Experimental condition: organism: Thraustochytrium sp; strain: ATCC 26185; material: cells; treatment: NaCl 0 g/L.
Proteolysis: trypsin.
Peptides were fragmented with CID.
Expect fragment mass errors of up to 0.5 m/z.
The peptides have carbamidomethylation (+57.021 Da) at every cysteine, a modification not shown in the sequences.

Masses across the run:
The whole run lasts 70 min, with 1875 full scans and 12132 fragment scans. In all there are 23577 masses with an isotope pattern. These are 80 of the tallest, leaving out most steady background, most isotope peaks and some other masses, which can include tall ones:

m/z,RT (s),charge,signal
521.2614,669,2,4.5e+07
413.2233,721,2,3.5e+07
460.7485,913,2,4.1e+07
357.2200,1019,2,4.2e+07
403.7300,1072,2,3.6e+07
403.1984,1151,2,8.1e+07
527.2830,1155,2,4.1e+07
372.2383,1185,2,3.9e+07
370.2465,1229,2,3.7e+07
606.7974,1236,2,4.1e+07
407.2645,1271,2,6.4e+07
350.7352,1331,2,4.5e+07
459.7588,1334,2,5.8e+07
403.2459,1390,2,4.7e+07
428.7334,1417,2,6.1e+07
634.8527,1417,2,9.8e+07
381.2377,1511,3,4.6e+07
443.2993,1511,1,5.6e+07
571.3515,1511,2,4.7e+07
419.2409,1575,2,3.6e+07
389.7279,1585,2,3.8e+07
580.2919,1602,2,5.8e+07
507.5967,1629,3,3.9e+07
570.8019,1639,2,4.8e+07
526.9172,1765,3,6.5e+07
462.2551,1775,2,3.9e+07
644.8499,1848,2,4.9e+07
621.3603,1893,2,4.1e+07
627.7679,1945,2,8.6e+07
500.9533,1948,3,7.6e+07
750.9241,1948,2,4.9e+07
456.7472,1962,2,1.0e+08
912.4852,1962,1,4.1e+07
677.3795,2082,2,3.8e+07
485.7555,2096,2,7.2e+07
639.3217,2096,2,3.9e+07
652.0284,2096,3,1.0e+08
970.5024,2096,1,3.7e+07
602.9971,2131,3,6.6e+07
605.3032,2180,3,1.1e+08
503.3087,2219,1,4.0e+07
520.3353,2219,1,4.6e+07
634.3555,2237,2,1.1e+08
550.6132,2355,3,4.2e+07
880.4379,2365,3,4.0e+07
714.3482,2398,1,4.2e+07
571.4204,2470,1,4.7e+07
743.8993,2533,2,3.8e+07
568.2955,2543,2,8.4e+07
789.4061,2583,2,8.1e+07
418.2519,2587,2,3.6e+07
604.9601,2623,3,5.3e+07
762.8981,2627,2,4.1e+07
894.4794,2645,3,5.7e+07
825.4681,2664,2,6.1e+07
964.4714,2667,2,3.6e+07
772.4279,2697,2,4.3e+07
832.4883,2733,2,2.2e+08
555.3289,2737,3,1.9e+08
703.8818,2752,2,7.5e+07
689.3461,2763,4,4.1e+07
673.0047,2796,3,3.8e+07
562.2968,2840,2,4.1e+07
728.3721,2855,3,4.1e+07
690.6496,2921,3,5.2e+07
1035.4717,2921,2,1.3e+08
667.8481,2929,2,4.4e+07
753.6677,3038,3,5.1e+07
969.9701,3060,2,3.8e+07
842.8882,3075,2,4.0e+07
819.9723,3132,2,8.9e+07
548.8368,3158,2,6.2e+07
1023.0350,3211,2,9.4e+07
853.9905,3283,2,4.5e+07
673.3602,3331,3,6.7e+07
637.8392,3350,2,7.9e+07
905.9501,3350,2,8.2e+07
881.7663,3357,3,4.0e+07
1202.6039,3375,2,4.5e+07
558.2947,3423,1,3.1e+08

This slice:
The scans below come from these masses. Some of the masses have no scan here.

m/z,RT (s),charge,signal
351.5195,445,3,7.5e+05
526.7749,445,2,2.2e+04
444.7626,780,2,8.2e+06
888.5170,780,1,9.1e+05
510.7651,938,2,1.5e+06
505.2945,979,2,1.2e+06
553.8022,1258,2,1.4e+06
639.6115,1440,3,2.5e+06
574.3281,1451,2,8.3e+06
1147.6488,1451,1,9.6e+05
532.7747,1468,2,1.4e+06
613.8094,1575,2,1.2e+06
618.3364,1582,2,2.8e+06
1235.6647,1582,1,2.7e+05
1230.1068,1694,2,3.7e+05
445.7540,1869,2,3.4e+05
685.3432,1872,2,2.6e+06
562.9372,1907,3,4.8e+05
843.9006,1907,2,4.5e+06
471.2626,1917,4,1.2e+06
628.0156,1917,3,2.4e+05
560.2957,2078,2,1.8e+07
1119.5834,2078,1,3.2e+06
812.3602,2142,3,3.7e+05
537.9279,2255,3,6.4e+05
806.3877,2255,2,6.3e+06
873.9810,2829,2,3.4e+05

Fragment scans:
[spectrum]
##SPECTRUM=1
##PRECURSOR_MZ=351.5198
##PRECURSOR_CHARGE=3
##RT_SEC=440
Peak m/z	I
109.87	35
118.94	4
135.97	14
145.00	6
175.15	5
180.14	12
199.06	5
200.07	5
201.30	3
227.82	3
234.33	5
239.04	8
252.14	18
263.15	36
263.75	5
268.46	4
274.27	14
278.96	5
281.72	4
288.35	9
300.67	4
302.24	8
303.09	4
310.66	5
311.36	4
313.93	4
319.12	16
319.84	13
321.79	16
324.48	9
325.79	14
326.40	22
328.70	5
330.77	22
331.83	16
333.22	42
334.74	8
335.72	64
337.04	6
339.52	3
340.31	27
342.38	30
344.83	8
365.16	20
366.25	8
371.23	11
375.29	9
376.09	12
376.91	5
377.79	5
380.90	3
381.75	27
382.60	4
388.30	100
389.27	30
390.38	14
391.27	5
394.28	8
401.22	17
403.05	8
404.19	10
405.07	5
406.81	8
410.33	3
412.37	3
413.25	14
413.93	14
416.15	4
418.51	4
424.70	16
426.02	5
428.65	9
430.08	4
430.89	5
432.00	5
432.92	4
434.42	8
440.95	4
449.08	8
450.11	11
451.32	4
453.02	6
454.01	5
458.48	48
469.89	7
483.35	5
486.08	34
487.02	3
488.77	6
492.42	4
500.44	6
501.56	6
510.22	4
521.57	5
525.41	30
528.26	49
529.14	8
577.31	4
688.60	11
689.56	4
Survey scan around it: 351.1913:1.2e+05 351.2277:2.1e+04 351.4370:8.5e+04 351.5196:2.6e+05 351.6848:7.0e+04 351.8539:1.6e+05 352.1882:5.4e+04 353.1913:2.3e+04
Top candidate: HNLYHNVR
Confidence: near certain
Fragment assignments:
* 175.15 = y_1
* 274.27 = y_2
* 388.30 = y_3
* 525.41 = y_4
* 263.15 = y_4²⁺
* 401.22 = y_6²⁺
* 458.48 = y_7²⁺
* 252.14 = b_2
* 365.16 = b_3
* 528.26 = b_4
* 333.22 = b_5²⁺
* 371.23 = y_3-NH3
* 135.97 = immonium Y
* 389.27 = y_3 M+1
* 529.14 = b_4 M+1

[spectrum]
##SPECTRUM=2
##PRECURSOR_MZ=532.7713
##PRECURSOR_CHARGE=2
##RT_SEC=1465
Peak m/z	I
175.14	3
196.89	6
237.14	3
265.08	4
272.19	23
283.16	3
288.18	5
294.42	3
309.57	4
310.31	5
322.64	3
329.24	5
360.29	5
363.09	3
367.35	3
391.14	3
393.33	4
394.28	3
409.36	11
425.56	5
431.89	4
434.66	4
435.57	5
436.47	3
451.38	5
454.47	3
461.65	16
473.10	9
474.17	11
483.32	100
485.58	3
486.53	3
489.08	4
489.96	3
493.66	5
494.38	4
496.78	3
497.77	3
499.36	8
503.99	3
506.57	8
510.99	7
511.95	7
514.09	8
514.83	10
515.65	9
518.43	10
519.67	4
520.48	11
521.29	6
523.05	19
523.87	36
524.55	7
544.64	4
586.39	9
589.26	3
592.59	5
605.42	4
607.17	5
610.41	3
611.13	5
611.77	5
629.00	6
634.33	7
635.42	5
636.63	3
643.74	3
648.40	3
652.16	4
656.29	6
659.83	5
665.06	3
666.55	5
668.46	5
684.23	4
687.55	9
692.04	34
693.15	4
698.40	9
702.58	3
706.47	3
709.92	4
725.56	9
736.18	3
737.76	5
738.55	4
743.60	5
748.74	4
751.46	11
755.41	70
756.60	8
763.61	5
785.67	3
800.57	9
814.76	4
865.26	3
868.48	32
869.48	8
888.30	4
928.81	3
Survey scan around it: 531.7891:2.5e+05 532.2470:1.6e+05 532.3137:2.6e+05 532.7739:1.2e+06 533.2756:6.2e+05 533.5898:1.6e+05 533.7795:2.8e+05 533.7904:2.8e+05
Top candidate: VPIGSSDFSR
Confidence: near certain
Fragment assignments:
* 175.14 = y_1
* 409.36 = y_3
* 698.40 = y_6
* 755.41 = y_7
* 868.48 = y_8
* 483.32 = y_9²⁺
* 310.31 = b_3
* 367.35 = b_4
* 523.87 = p-H2O²⁺
* 756.60 = y_7 M+1
* 869.48 = y_8 M+1

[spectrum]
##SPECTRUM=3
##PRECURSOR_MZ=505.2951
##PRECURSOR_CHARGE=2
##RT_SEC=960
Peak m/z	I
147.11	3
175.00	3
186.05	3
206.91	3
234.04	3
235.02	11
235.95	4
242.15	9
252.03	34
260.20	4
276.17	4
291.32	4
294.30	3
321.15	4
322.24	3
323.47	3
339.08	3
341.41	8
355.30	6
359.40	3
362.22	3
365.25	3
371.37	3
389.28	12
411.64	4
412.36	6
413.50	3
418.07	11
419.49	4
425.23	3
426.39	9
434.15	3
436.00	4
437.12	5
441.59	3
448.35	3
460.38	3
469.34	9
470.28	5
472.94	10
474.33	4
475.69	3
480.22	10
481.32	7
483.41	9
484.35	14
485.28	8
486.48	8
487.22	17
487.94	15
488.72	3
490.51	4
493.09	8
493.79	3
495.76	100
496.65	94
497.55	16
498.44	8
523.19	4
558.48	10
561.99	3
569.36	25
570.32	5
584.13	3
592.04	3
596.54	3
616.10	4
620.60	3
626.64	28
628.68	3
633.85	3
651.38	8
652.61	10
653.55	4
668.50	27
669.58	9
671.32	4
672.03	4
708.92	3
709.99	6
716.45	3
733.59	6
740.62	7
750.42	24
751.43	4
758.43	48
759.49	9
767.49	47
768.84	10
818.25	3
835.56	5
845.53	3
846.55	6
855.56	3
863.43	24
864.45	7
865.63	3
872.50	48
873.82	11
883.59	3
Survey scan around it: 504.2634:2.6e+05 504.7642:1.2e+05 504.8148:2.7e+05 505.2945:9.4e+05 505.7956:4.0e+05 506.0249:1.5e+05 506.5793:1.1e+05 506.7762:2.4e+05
Top candidate: HNSIAQVLK
Confidence: near certain
Fragment assignments:
* 147.11 = y_1
* 260.20 = y_2
* 487.22 = y_4
* 671.32 = y_6
* 758.43 = y_7
* 872.50 = y_8
* 252.03 = b_2
* 339.08 = b_3
* 523.19 = b_5
* 651.38 = b_6
* 750.42 = b_7
* 863.43 = b_8
* 242.15 = y_2-H2O
* 234.04 = b_2-H2O
* 235.02 = b_2-NH3
* 321.15 = b_3-H2O
* 434.15 = b_4-H2O
* 751.43 = b_7 M+1
* 759.49 = y_7 M+1
* 864.45 = b_8 M+1

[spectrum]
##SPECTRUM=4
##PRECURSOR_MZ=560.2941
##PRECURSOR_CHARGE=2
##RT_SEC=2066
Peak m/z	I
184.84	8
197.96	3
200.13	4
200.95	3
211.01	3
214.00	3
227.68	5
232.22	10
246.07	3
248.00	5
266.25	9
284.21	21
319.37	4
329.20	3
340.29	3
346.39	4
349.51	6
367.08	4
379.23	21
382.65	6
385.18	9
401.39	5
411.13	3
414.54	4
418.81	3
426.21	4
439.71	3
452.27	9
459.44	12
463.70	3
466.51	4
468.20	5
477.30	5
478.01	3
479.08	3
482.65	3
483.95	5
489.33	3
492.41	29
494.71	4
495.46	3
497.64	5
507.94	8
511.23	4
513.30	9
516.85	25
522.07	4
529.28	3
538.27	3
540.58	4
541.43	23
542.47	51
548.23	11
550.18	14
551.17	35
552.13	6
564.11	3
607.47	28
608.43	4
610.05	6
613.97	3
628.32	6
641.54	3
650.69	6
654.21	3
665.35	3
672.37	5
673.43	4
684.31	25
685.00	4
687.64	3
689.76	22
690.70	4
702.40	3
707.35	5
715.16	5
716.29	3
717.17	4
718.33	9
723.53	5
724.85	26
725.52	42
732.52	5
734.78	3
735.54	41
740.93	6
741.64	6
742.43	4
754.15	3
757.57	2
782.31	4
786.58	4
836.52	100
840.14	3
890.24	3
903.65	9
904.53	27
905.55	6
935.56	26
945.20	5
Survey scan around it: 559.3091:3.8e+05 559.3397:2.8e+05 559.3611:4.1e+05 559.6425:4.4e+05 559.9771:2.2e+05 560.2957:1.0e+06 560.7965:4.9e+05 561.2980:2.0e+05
Top candidate: SPVTQDIFGR
Confidence: near certain
Fragment assignments:
* 232.22 = y_2
* 379.23 = y_3
* 492.41 = y_4
* 607.47 = y_5
* 735.54 = y_6
* 836.52 = y_7
* 935.56 = y_8
* 516.85 = y_9²⁺
* 284.21 = b_3
* 385.18 = b_4
* 513.30 = b_5
* 628.32 = b_6
* 718.33 = y_6-NH3
* 459.44 = y_8-H2O²⁺
* 266.25 = b_3-H2O
* 723.53 = b_7-H2O
* 551.17 = p-H2O²⁺
* 608.43 = y_5 M+1

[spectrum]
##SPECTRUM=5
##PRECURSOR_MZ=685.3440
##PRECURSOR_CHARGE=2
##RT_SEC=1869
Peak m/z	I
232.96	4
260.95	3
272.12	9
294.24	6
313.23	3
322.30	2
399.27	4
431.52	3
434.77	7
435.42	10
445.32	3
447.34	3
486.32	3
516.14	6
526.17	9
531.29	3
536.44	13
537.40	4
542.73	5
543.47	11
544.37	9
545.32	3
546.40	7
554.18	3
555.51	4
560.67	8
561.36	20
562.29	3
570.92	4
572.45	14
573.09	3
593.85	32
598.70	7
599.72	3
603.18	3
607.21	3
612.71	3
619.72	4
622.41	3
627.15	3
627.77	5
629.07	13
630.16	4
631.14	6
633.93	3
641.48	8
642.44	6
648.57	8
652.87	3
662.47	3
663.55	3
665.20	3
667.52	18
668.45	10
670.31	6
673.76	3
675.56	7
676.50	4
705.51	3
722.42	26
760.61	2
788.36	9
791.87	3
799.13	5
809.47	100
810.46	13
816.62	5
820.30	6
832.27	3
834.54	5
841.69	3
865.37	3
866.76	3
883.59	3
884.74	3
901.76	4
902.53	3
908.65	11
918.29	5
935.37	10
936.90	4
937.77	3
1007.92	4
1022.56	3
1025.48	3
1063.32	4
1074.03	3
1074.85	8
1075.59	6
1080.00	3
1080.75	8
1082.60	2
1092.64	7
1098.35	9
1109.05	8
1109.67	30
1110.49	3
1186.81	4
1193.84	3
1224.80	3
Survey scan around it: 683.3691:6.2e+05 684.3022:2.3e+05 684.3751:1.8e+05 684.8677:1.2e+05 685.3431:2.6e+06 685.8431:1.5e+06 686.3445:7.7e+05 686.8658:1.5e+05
Top candidate: LFSNVSGETYPR
Confidence: near certain
Fragment assignments:
* 272.12 = y_2
* 435.42 = y_3
* 536.44 = y_4
* 722.42 = y_6
* 809.47 = y_7
* 908.65 = y_8
* 1022.56 = y_9
* 1109.67 = y_10
* 629.07 = y_11²⁺
* 561.36 = b_5
* 648.57 = b_6
* 834.54 = b_8
* 935.37 = b_9
* 1098.35 = b_10
* 445.32 = b_4-NH3
* 543.47 = b_5-H2O
* 537.40 = y_4 M+1
* 562.29 = b_5 M+1
* 810.46 = y_7 M+1
* 1110.49 = y_10 M+1

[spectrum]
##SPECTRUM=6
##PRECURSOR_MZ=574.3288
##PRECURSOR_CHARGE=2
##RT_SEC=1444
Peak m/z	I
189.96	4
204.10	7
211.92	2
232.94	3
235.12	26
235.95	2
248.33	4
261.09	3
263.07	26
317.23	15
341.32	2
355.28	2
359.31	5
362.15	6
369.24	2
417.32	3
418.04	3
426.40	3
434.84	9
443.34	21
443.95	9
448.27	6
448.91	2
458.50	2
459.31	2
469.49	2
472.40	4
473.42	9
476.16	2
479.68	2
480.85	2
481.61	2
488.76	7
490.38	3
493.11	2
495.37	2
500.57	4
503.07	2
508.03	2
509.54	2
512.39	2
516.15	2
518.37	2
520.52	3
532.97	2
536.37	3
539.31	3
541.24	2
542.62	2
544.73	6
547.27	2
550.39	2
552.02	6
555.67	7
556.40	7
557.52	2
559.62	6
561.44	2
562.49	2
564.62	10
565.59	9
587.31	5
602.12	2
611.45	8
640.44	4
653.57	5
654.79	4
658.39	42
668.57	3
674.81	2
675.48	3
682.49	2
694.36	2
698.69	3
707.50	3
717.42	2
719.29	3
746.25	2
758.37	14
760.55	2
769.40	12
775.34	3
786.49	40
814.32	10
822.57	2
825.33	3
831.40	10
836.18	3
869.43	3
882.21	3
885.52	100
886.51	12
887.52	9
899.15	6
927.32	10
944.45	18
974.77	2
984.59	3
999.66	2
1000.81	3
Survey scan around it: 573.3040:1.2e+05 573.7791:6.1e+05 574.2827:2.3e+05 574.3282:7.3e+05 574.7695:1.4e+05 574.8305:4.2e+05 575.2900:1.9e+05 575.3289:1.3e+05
Top candidate: YVVQNAGVIGK
Confidence: near certain
Fragment assignments:
* 204.10 = y_2
* 317.23 = y_3
* 473.42 = y_5
* 658.39 = y_7
* 786.49 = y_8
* 885.52 = y_9
* 443.34 = y_9²⁺
* 263.07 = b_2
* 362.15 = b_3
* 490.38 = b_4
* 675.48 = b_6
* 831.40 = b_8
* 944.45 = b_9
* 769.40 = y_8-NH3
* 587.31 = b_5-NH3
* 814.32 = b_8-NH3
* 235.12 = a_2
* 886.51 = y_9 M+1

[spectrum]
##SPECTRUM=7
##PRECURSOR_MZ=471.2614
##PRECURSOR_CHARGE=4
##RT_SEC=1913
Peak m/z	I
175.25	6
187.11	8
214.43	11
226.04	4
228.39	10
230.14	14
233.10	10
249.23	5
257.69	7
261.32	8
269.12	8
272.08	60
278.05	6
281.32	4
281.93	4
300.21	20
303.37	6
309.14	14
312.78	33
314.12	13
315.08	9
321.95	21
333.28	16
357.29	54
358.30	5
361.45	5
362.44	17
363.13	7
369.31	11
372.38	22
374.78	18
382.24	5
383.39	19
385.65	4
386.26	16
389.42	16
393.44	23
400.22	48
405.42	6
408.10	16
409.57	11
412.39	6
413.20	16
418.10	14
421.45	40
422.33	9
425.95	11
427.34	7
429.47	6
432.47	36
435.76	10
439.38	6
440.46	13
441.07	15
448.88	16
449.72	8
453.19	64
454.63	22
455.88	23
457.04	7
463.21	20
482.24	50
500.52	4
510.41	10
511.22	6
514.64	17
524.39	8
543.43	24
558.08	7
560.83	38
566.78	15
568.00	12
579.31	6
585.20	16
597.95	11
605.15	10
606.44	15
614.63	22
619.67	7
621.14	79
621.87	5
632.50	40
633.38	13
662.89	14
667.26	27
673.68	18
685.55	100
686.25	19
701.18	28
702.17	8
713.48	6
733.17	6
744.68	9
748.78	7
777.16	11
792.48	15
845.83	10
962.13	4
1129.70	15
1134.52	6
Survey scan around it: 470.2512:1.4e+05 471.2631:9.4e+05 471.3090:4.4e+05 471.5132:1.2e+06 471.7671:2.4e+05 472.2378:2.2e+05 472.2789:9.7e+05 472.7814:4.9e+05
Top candidate: RLLVHEDVYDELKPR
Confidence: near certain
Fragment assignments:
* 175.25 = y_1
* 272.08 = y_2
* 400.22 = y_3
* 510.41 = y_8²⁺
* 1134.52 = y_9
* 632.50 = y_10²⁺
* 701.18 = y_11²⁺
* 482.24 = b_4
* 374.78 = b_6²⁺
* 432.47 = b_7²⁺
* 621.14 = b_10²⁺
* 685.55 = b_11²⁺
* 382.24 = y_3-H2O

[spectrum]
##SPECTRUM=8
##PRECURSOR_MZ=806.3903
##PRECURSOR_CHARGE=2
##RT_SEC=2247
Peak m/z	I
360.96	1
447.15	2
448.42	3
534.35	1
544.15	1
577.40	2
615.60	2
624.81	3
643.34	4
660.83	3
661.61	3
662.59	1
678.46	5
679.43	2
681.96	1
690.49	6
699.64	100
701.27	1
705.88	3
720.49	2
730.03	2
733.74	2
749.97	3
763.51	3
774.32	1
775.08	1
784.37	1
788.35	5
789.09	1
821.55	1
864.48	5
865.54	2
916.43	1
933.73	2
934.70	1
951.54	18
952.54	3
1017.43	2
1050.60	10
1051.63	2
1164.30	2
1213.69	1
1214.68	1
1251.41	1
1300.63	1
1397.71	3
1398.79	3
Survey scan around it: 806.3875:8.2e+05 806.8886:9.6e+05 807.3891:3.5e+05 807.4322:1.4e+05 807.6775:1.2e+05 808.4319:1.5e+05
Top candidate: ITPSYVSWTESGER
Confidence: near certain
Fragment assignments:
* 448.42 = y_4
* 577.40 = y_5
* 678.46 = y_6
* 864.48 = y_7
* 951.54 = y_8
* 1050.60 = y_9
* 1397.71 = y_12
* 699.64 = y_12²⁺
* 749.97 = y_13²⁺
* 690.49 = y_12-H2O²⁺
* 643.34 = b_6-H2O
* 720.49 = a_7
* 679.43 = y_6 M+1
* 865.54 = y_7 M+1
* 952.54 = y_8 M+1
* 1051.63 = y_9 M+1
* 1398.79 = y_12 M+1

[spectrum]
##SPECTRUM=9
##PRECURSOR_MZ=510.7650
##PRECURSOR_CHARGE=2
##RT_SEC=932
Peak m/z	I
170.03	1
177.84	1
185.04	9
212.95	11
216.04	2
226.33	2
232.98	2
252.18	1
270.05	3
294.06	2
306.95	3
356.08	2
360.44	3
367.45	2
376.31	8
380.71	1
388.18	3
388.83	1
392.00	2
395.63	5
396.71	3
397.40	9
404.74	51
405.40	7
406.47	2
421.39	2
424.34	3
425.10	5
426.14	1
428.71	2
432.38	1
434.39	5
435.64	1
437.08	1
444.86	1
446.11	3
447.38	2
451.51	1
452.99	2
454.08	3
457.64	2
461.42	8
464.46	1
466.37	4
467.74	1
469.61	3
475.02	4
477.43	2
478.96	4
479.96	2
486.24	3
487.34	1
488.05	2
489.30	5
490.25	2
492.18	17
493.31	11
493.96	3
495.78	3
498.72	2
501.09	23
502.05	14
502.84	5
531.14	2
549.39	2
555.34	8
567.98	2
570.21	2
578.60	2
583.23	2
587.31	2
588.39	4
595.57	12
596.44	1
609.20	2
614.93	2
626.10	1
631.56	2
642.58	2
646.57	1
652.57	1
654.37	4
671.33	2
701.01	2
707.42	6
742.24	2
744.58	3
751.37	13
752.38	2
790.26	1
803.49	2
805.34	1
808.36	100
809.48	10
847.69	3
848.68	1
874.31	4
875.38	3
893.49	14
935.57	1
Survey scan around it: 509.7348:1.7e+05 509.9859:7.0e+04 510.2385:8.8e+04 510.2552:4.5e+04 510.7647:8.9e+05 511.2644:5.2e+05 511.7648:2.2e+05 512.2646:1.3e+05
Top candidate: VIGPVTM[Oxidation]CK
Confidence: near certain
Fragment assignments:
* 454.08 = y_3
* 555.34 = y_4
* 654.37 = y_5
* 751.37 = y_6
* 808.36 = y_7
* 404.74 = y_7²⁺
* 212.95 = b_2
* 270.05 = b_3
* 466.37 = b_5
* 874.31 = b_8
* 549.39 = b_6-H2O
* 185.04 = a_2
* 752.38 = y_6 M+1
* 809.48 = y_7 M+1

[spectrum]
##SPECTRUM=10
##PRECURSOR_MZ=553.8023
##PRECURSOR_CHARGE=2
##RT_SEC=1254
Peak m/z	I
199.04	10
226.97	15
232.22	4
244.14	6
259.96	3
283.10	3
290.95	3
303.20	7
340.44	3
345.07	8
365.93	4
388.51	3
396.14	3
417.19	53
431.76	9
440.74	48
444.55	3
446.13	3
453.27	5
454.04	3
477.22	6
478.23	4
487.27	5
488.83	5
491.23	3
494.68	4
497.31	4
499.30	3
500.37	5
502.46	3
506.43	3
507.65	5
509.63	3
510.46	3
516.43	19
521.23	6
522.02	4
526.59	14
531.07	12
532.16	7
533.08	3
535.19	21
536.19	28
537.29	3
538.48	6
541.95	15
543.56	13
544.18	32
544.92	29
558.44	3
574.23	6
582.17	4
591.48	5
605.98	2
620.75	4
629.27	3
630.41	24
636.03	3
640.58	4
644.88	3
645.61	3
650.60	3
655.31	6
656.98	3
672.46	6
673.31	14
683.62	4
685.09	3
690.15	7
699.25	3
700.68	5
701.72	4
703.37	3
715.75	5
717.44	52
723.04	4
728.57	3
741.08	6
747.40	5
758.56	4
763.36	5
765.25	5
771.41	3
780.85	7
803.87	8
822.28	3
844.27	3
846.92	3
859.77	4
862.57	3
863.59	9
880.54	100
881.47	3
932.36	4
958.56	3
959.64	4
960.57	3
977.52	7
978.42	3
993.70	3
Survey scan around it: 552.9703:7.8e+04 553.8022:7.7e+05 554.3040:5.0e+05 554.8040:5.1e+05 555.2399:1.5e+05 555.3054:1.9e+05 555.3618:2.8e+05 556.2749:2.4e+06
Top candidate: LLYSNVNQR
Confidence: near certain
Fragment assignments:
* 303.20 = y_2
* 417.19 = y_3
* 516.43 = y_4
* 630.41 = y_5
* 717.44 = y_6
* 880.54 = y_7
* 440.74 = y_7²⁺
* 591.48 = b_5
* 499.30 = y_4-NH3
* 431.76 = y_7-H2O²⁺
* 672.46 = b_6-H2O
* 544.92 = p-H2O²⁺
* 881.47 = y_7 M+1

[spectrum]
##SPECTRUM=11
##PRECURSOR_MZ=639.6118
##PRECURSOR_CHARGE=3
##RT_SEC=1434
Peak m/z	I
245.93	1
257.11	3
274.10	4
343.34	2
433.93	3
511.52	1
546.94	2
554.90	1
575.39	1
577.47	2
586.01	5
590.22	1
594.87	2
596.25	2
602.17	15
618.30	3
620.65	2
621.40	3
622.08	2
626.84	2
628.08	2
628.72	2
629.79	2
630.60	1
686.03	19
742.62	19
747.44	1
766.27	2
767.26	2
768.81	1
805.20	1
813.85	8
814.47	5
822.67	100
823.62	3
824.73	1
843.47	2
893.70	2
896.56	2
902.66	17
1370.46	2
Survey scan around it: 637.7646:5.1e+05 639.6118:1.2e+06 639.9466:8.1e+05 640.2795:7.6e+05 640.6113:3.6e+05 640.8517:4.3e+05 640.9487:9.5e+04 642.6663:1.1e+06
Top candidate: SDTEEM[Oxidation]FGEKEAIDDGK
Confidence: toss-up
Fragment assignments:
* 433.93 = y_4
* 546.94 = y_5
* 274.10 = y_5²⁺
* 618.30 = y_6
* 586.01 = b_10²⁺
* 686.03 = b_12²⁺
* 742.62 = y_13²⁺ or b_13²⁺

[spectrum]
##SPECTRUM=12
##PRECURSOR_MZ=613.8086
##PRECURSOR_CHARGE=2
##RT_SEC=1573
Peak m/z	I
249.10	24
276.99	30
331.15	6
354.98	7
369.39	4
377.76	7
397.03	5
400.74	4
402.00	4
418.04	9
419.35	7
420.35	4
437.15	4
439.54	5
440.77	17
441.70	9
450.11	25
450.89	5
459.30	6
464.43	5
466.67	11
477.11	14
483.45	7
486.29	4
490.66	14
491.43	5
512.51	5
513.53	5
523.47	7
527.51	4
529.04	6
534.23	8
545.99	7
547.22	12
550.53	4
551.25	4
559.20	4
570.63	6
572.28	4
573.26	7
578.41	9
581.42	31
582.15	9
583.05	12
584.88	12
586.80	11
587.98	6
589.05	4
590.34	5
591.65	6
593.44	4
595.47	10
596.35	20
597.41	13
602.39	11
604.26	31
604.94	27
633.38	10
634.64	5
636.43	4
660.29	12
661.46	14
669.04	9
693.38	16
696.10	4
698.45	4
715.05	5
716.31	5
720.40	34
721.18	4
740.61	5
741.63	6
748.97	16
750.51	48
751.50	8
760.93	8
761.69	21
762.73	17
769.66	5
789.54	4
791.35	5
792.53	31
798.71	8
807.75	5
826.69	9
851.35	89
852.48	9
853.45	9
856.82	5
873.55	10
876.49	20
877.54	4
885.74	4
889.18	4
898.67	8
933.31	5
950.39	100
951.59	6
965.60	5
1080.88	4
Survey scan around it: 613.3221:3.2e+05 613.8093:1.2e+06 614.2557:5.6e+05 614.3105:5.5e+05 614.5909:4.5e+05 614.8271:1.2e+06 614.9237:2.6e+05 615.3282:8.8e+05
Top candidate: YLVTGGADMTAK
Confidence: very likely
Fragment assignments:
* 450.11 = y_4
* 693.38 = y_7
* 750.51 = y_8
* 851.35 = y_9
* 950.39 = y_10
* 276.99 = b_2
* 477.11 = b_4
* 534.23 = b_5
* 547.22 = y_5-H2O
* 459.30 = b_4-H2O
* 573.26 = b_6-H2O
* 249.10 = a_2
* 604.94 = p-H2O²⁺
* 751.50 = y_8 M+1
* 852.48 = y_9 M+1
* 951.59 = y_10 M+1

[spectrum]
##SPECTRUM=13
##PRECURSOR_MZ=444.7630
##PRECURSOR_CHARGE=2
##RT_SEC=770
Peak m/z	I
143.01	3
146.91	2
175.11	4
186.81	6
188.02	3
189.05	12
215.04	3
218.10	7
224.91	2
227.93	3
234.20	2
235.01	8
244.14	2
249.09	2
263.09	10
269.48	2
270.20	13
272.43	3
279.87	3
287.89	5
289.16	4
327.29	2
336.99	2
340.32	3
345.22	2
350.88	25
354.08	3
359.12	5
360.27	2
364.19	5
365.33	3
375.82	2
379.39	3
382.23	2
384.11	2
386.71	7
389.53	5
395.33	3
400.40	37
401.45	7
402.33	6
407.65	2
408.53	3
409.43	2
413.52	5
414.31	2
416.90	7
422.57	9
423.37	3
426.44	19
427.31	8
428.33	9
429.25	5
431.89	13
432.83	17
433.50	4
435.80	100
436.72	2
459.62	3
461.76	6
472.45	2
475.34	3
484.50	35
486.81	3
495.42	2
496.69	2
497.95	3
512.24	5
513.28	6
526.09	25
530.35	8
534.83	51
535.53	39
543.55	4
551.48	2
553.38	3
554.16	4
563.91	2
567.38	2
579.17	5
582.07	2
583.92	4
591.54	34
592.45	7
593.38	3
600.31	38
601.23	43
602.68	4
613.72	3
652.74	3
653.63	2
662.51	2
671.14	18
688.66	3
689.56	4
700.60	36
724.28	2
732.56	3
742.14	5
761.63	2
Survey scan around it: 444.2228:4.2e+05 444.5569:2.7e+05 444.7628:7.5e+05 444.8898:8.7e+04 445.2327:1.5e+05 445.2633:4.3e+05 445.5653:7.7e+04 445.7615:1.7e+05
Top candidate: STVAQIAAK
Confidence: near certain
Fragment assignments:
* 218.10 = y_2
* 289.16 = y_3
* 530.35 = y_5
* 601.23 = y_6
* 700.60 = y_7
* 350.88 = y_7²⁺
* 189.05 = b_2
* 359.12 = b_4
* 600.31 = b_6
* 671.14 = b_7
* 270.20 = b_3-H2O
* 435.80 = p-H2O²⁺

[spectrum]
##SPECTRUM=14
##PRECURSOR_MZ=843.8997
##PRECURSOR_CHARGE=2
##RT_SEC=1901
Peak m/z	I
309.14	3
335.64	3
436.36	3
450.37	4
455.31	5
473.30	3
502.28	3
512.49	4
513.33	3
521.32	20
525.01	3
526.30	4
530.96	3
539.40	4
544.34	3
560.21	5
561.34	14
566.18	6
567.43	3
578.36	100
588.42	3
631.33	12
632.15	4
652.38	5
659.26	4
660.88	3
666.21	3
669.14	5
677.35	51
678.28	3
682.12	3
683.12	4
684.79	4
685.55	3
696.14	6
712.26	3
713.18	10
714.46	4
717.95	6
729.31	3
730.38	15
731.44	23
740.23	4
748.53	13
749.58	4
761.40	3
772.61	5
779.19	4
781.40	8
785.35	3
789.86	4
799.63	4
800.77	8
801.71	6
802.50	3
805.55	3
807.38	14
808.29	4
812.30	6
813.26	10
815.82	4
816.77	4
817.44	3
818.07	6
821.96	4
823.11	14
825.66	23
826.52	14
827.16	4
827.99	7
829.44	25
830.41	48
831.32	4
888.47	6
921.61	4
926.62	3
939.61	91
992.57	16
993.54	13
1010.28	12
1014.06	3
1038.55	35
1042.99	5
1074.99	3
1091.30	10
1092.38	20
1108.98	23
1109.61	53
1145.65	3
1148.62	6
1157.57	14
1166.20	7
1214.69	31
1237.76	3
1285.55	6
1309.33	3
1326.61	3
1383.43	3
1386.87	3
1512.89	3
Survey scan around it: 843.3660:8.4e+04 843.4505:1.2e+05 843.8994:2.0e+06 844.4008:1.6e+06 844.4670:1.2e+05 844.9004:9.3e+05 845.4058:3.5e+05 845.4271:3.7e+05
Top candidate: FSNTQAVVYVGCGER
Confidence: near certain
Fragment assignments:
* 521.32 = y_4
* 677.35 = y_6
* 939.61 = y_8
* 1038.55 = y_9
* 1109.61 = y_10
* 1237.76 = y_11
* 450.37 = b_4
* 748.53 = b_7
* 1326.61 = b_12
* 1512.89 = b_14
* 561.34 = b_5-NH3
* 631.33 = b_6-H2O
* 730.38 = b_7-H2O
* 731.44 = b_7-NH3
* 829.44 = b_8-H2O
* 830.41 = b_8-NH3
* 992.57 = b_9-H2O
* 1148.62 = b_11-H2O
* 578.36 = y_5 or b_5
* 632.15 = b_6-H2O M+1
* 678.28 = y_6 M+1
* 749.58 = b_7 M+1
* 831.32 = b_8-NH3 M+1

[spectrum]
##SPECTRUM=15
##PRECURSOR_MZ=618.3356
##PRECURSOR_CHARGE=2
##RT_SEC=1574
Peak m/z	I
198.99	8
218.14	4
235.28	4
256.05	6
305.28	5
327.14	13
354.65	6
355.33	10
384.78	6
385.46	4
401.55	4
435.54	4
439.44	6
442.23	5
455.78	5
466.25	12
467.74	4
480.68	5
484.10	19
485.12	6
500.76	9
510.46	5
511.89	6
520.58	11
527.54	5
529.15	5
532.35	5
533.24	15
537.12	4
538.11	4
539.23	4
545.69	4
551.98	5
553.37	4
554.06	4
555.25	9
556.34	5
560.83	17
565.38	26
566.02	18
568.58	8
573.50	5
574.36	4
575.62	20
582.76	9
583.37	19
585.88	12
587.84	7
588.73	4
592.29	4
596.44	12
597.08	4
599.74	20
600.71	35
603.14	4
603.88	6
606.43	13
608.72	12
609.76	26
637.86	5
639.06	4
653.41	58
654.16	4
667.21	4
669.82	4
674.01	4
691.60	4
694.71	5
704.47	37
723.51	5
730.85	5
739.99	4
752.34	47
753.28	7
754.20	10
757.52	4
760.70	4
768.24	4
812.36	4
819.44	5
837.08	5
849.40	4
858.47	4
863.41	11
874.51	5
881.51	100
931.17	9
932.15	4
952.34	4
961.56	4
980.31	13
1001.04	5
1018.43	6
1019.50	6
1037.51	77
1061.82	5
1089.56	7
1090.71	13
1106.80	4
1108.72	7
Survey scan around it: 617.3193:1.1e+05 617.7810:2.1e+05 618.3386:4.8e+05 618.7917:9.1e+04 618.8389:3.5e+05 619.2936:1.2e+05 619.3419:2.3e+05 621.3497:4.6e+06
Top candidate: VVGVEVGNFSTK
Confidence: near certain
Fragment assignments:
* 596.44 = y_5
* 653.41 = y_6
* 752.34 = y_7
* 881.51 = y_8
* 980.31 = y_9
* 1037.51 = y_10
* 198.99 = b_2
* 256.05 = b_3
* 355.33 = b_4
* 484.10 = b_5
* 583.37 = b_6
* 754.20 = b_8
* 1089.56 = b_11
* 863.41 = y_8-H2O
* 1019.50 = y_10-H2O
* 466.25 = b_5-H2O
* 565.38 = b_6-H2O
* 327.14 = y_6²⁺ or a_4
* 485.12 = b_5 M+1
* 753.28 = y_7 M+1

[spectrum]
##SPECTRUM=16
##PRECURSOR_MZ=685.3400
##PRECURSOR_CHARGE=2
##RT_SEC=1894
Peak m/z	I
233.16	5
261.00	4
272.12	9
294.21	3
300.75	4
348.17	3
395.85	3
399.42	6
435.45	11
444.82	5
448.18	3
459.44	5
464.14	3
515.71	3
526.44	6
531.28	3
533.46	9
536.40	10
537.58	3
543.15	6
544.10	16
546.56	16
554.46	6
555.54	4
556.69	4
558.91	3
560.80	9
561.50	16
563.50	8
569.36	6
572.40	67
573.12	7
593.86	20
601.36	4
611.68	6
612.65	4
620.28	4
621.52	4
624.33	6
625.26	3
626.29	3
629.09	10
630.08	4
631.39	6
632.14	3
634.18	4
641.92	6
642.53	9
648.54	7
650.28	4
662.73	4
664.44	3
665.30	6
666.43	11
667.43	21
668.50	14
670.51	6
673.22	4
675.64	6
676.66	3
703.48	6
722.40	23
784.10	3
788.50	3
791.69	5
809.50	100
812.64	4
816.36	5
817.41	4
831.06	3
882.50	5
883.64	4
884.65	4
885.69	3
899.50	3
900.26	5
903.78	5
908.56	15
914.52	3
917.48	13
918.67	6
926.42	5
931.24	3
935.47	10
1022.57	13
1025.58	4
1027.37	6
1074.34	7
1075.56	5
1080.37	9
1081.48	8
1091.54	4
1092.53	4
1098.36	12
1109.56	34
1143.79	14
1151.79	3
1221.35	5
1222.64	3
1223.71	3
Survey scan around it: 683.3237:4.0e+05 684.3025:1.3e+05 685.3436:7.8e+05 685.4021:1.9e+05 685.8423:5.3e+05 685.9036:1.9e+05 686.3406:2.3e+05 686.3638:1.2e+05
The same precursor as scan 5 and at about the same time. Recurring here: scan 5's y_3, y_4, y_6, y_7, y_8, y_9, y_10 and y_11²⁺.
Top candidate: LFSNVSGETYPR
Confidence: near certain
Fragment assignments:
* 272.12 = y_2
* 435.45 = y_3
* 536.40 = y_4
* 665.30 = y_5
* 722.40 = y_6
* 809.50 = y_7
* 908.56 = y_8
* 1022.57 = y_9
* 1109.56 = y_10
* 629.09 = y_11²⁺
* 348.17 = b_3
* 561.50 = b_5
* 935.47 = b_9
* 1098.36 = b_10
* 1091.54 = y_10-H2O
* 546.56 = y_10-H2O²⁺
* 631.39 = b_6-NH3
* 917.48 = b_9-H2O
* 233.16 = a_2
* 533.46 = a_5
* 537.58 = y_4 M+1
* 918.67 = b_9-H2O M+1

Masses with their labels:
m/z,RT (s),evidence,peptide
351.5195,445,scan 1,HNLYHNVR
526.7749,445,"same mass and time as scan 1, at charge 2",HNLYHNVR
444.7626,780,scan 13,STVAQIAAK
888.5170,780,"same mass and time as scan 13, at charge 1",STVAQIAAK
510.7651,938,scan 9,VIGPVTM[Oxidation]CK
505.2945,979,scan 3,HNSIAQVLK
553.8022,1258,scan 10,LLYSNVNQR
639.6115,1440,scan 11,SDTEEM[Oxidation]FGEKEAIDDGK (only a guess)
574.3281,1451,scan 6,YVVQNAGVIGK
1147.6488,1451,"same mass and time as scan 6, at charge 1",YVVQNAGVIGK
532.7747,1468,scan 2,VPIGSSDFSR
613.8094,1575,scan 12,YLVTGGADMTAK
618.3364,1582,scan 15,VVGVEVGNFSTK
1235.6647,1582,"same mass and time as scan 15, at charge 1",VVGVEVGNFSTK
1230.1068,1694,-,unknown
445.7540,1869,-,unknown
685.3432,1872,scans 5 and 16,LFSNVSGETYPR
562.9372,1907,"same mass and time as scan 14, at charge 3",FSNTQAVVYVGCGER
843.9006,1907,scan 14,FSNTQAVVYVGCGER
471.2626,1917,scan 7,RLLVHEDVYDELKPR
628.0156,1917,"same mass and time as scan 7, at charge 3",RLLVHEDVYDELKPR
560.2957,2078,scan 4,SPVTQDIFGR
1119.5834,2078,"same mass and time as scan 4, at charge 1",SPVTQDIFGR
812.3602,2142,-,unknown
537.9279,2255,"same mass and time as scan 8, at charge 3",ITPSYVSWTESGER
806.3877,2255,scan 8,ITPSYVSWTESGER
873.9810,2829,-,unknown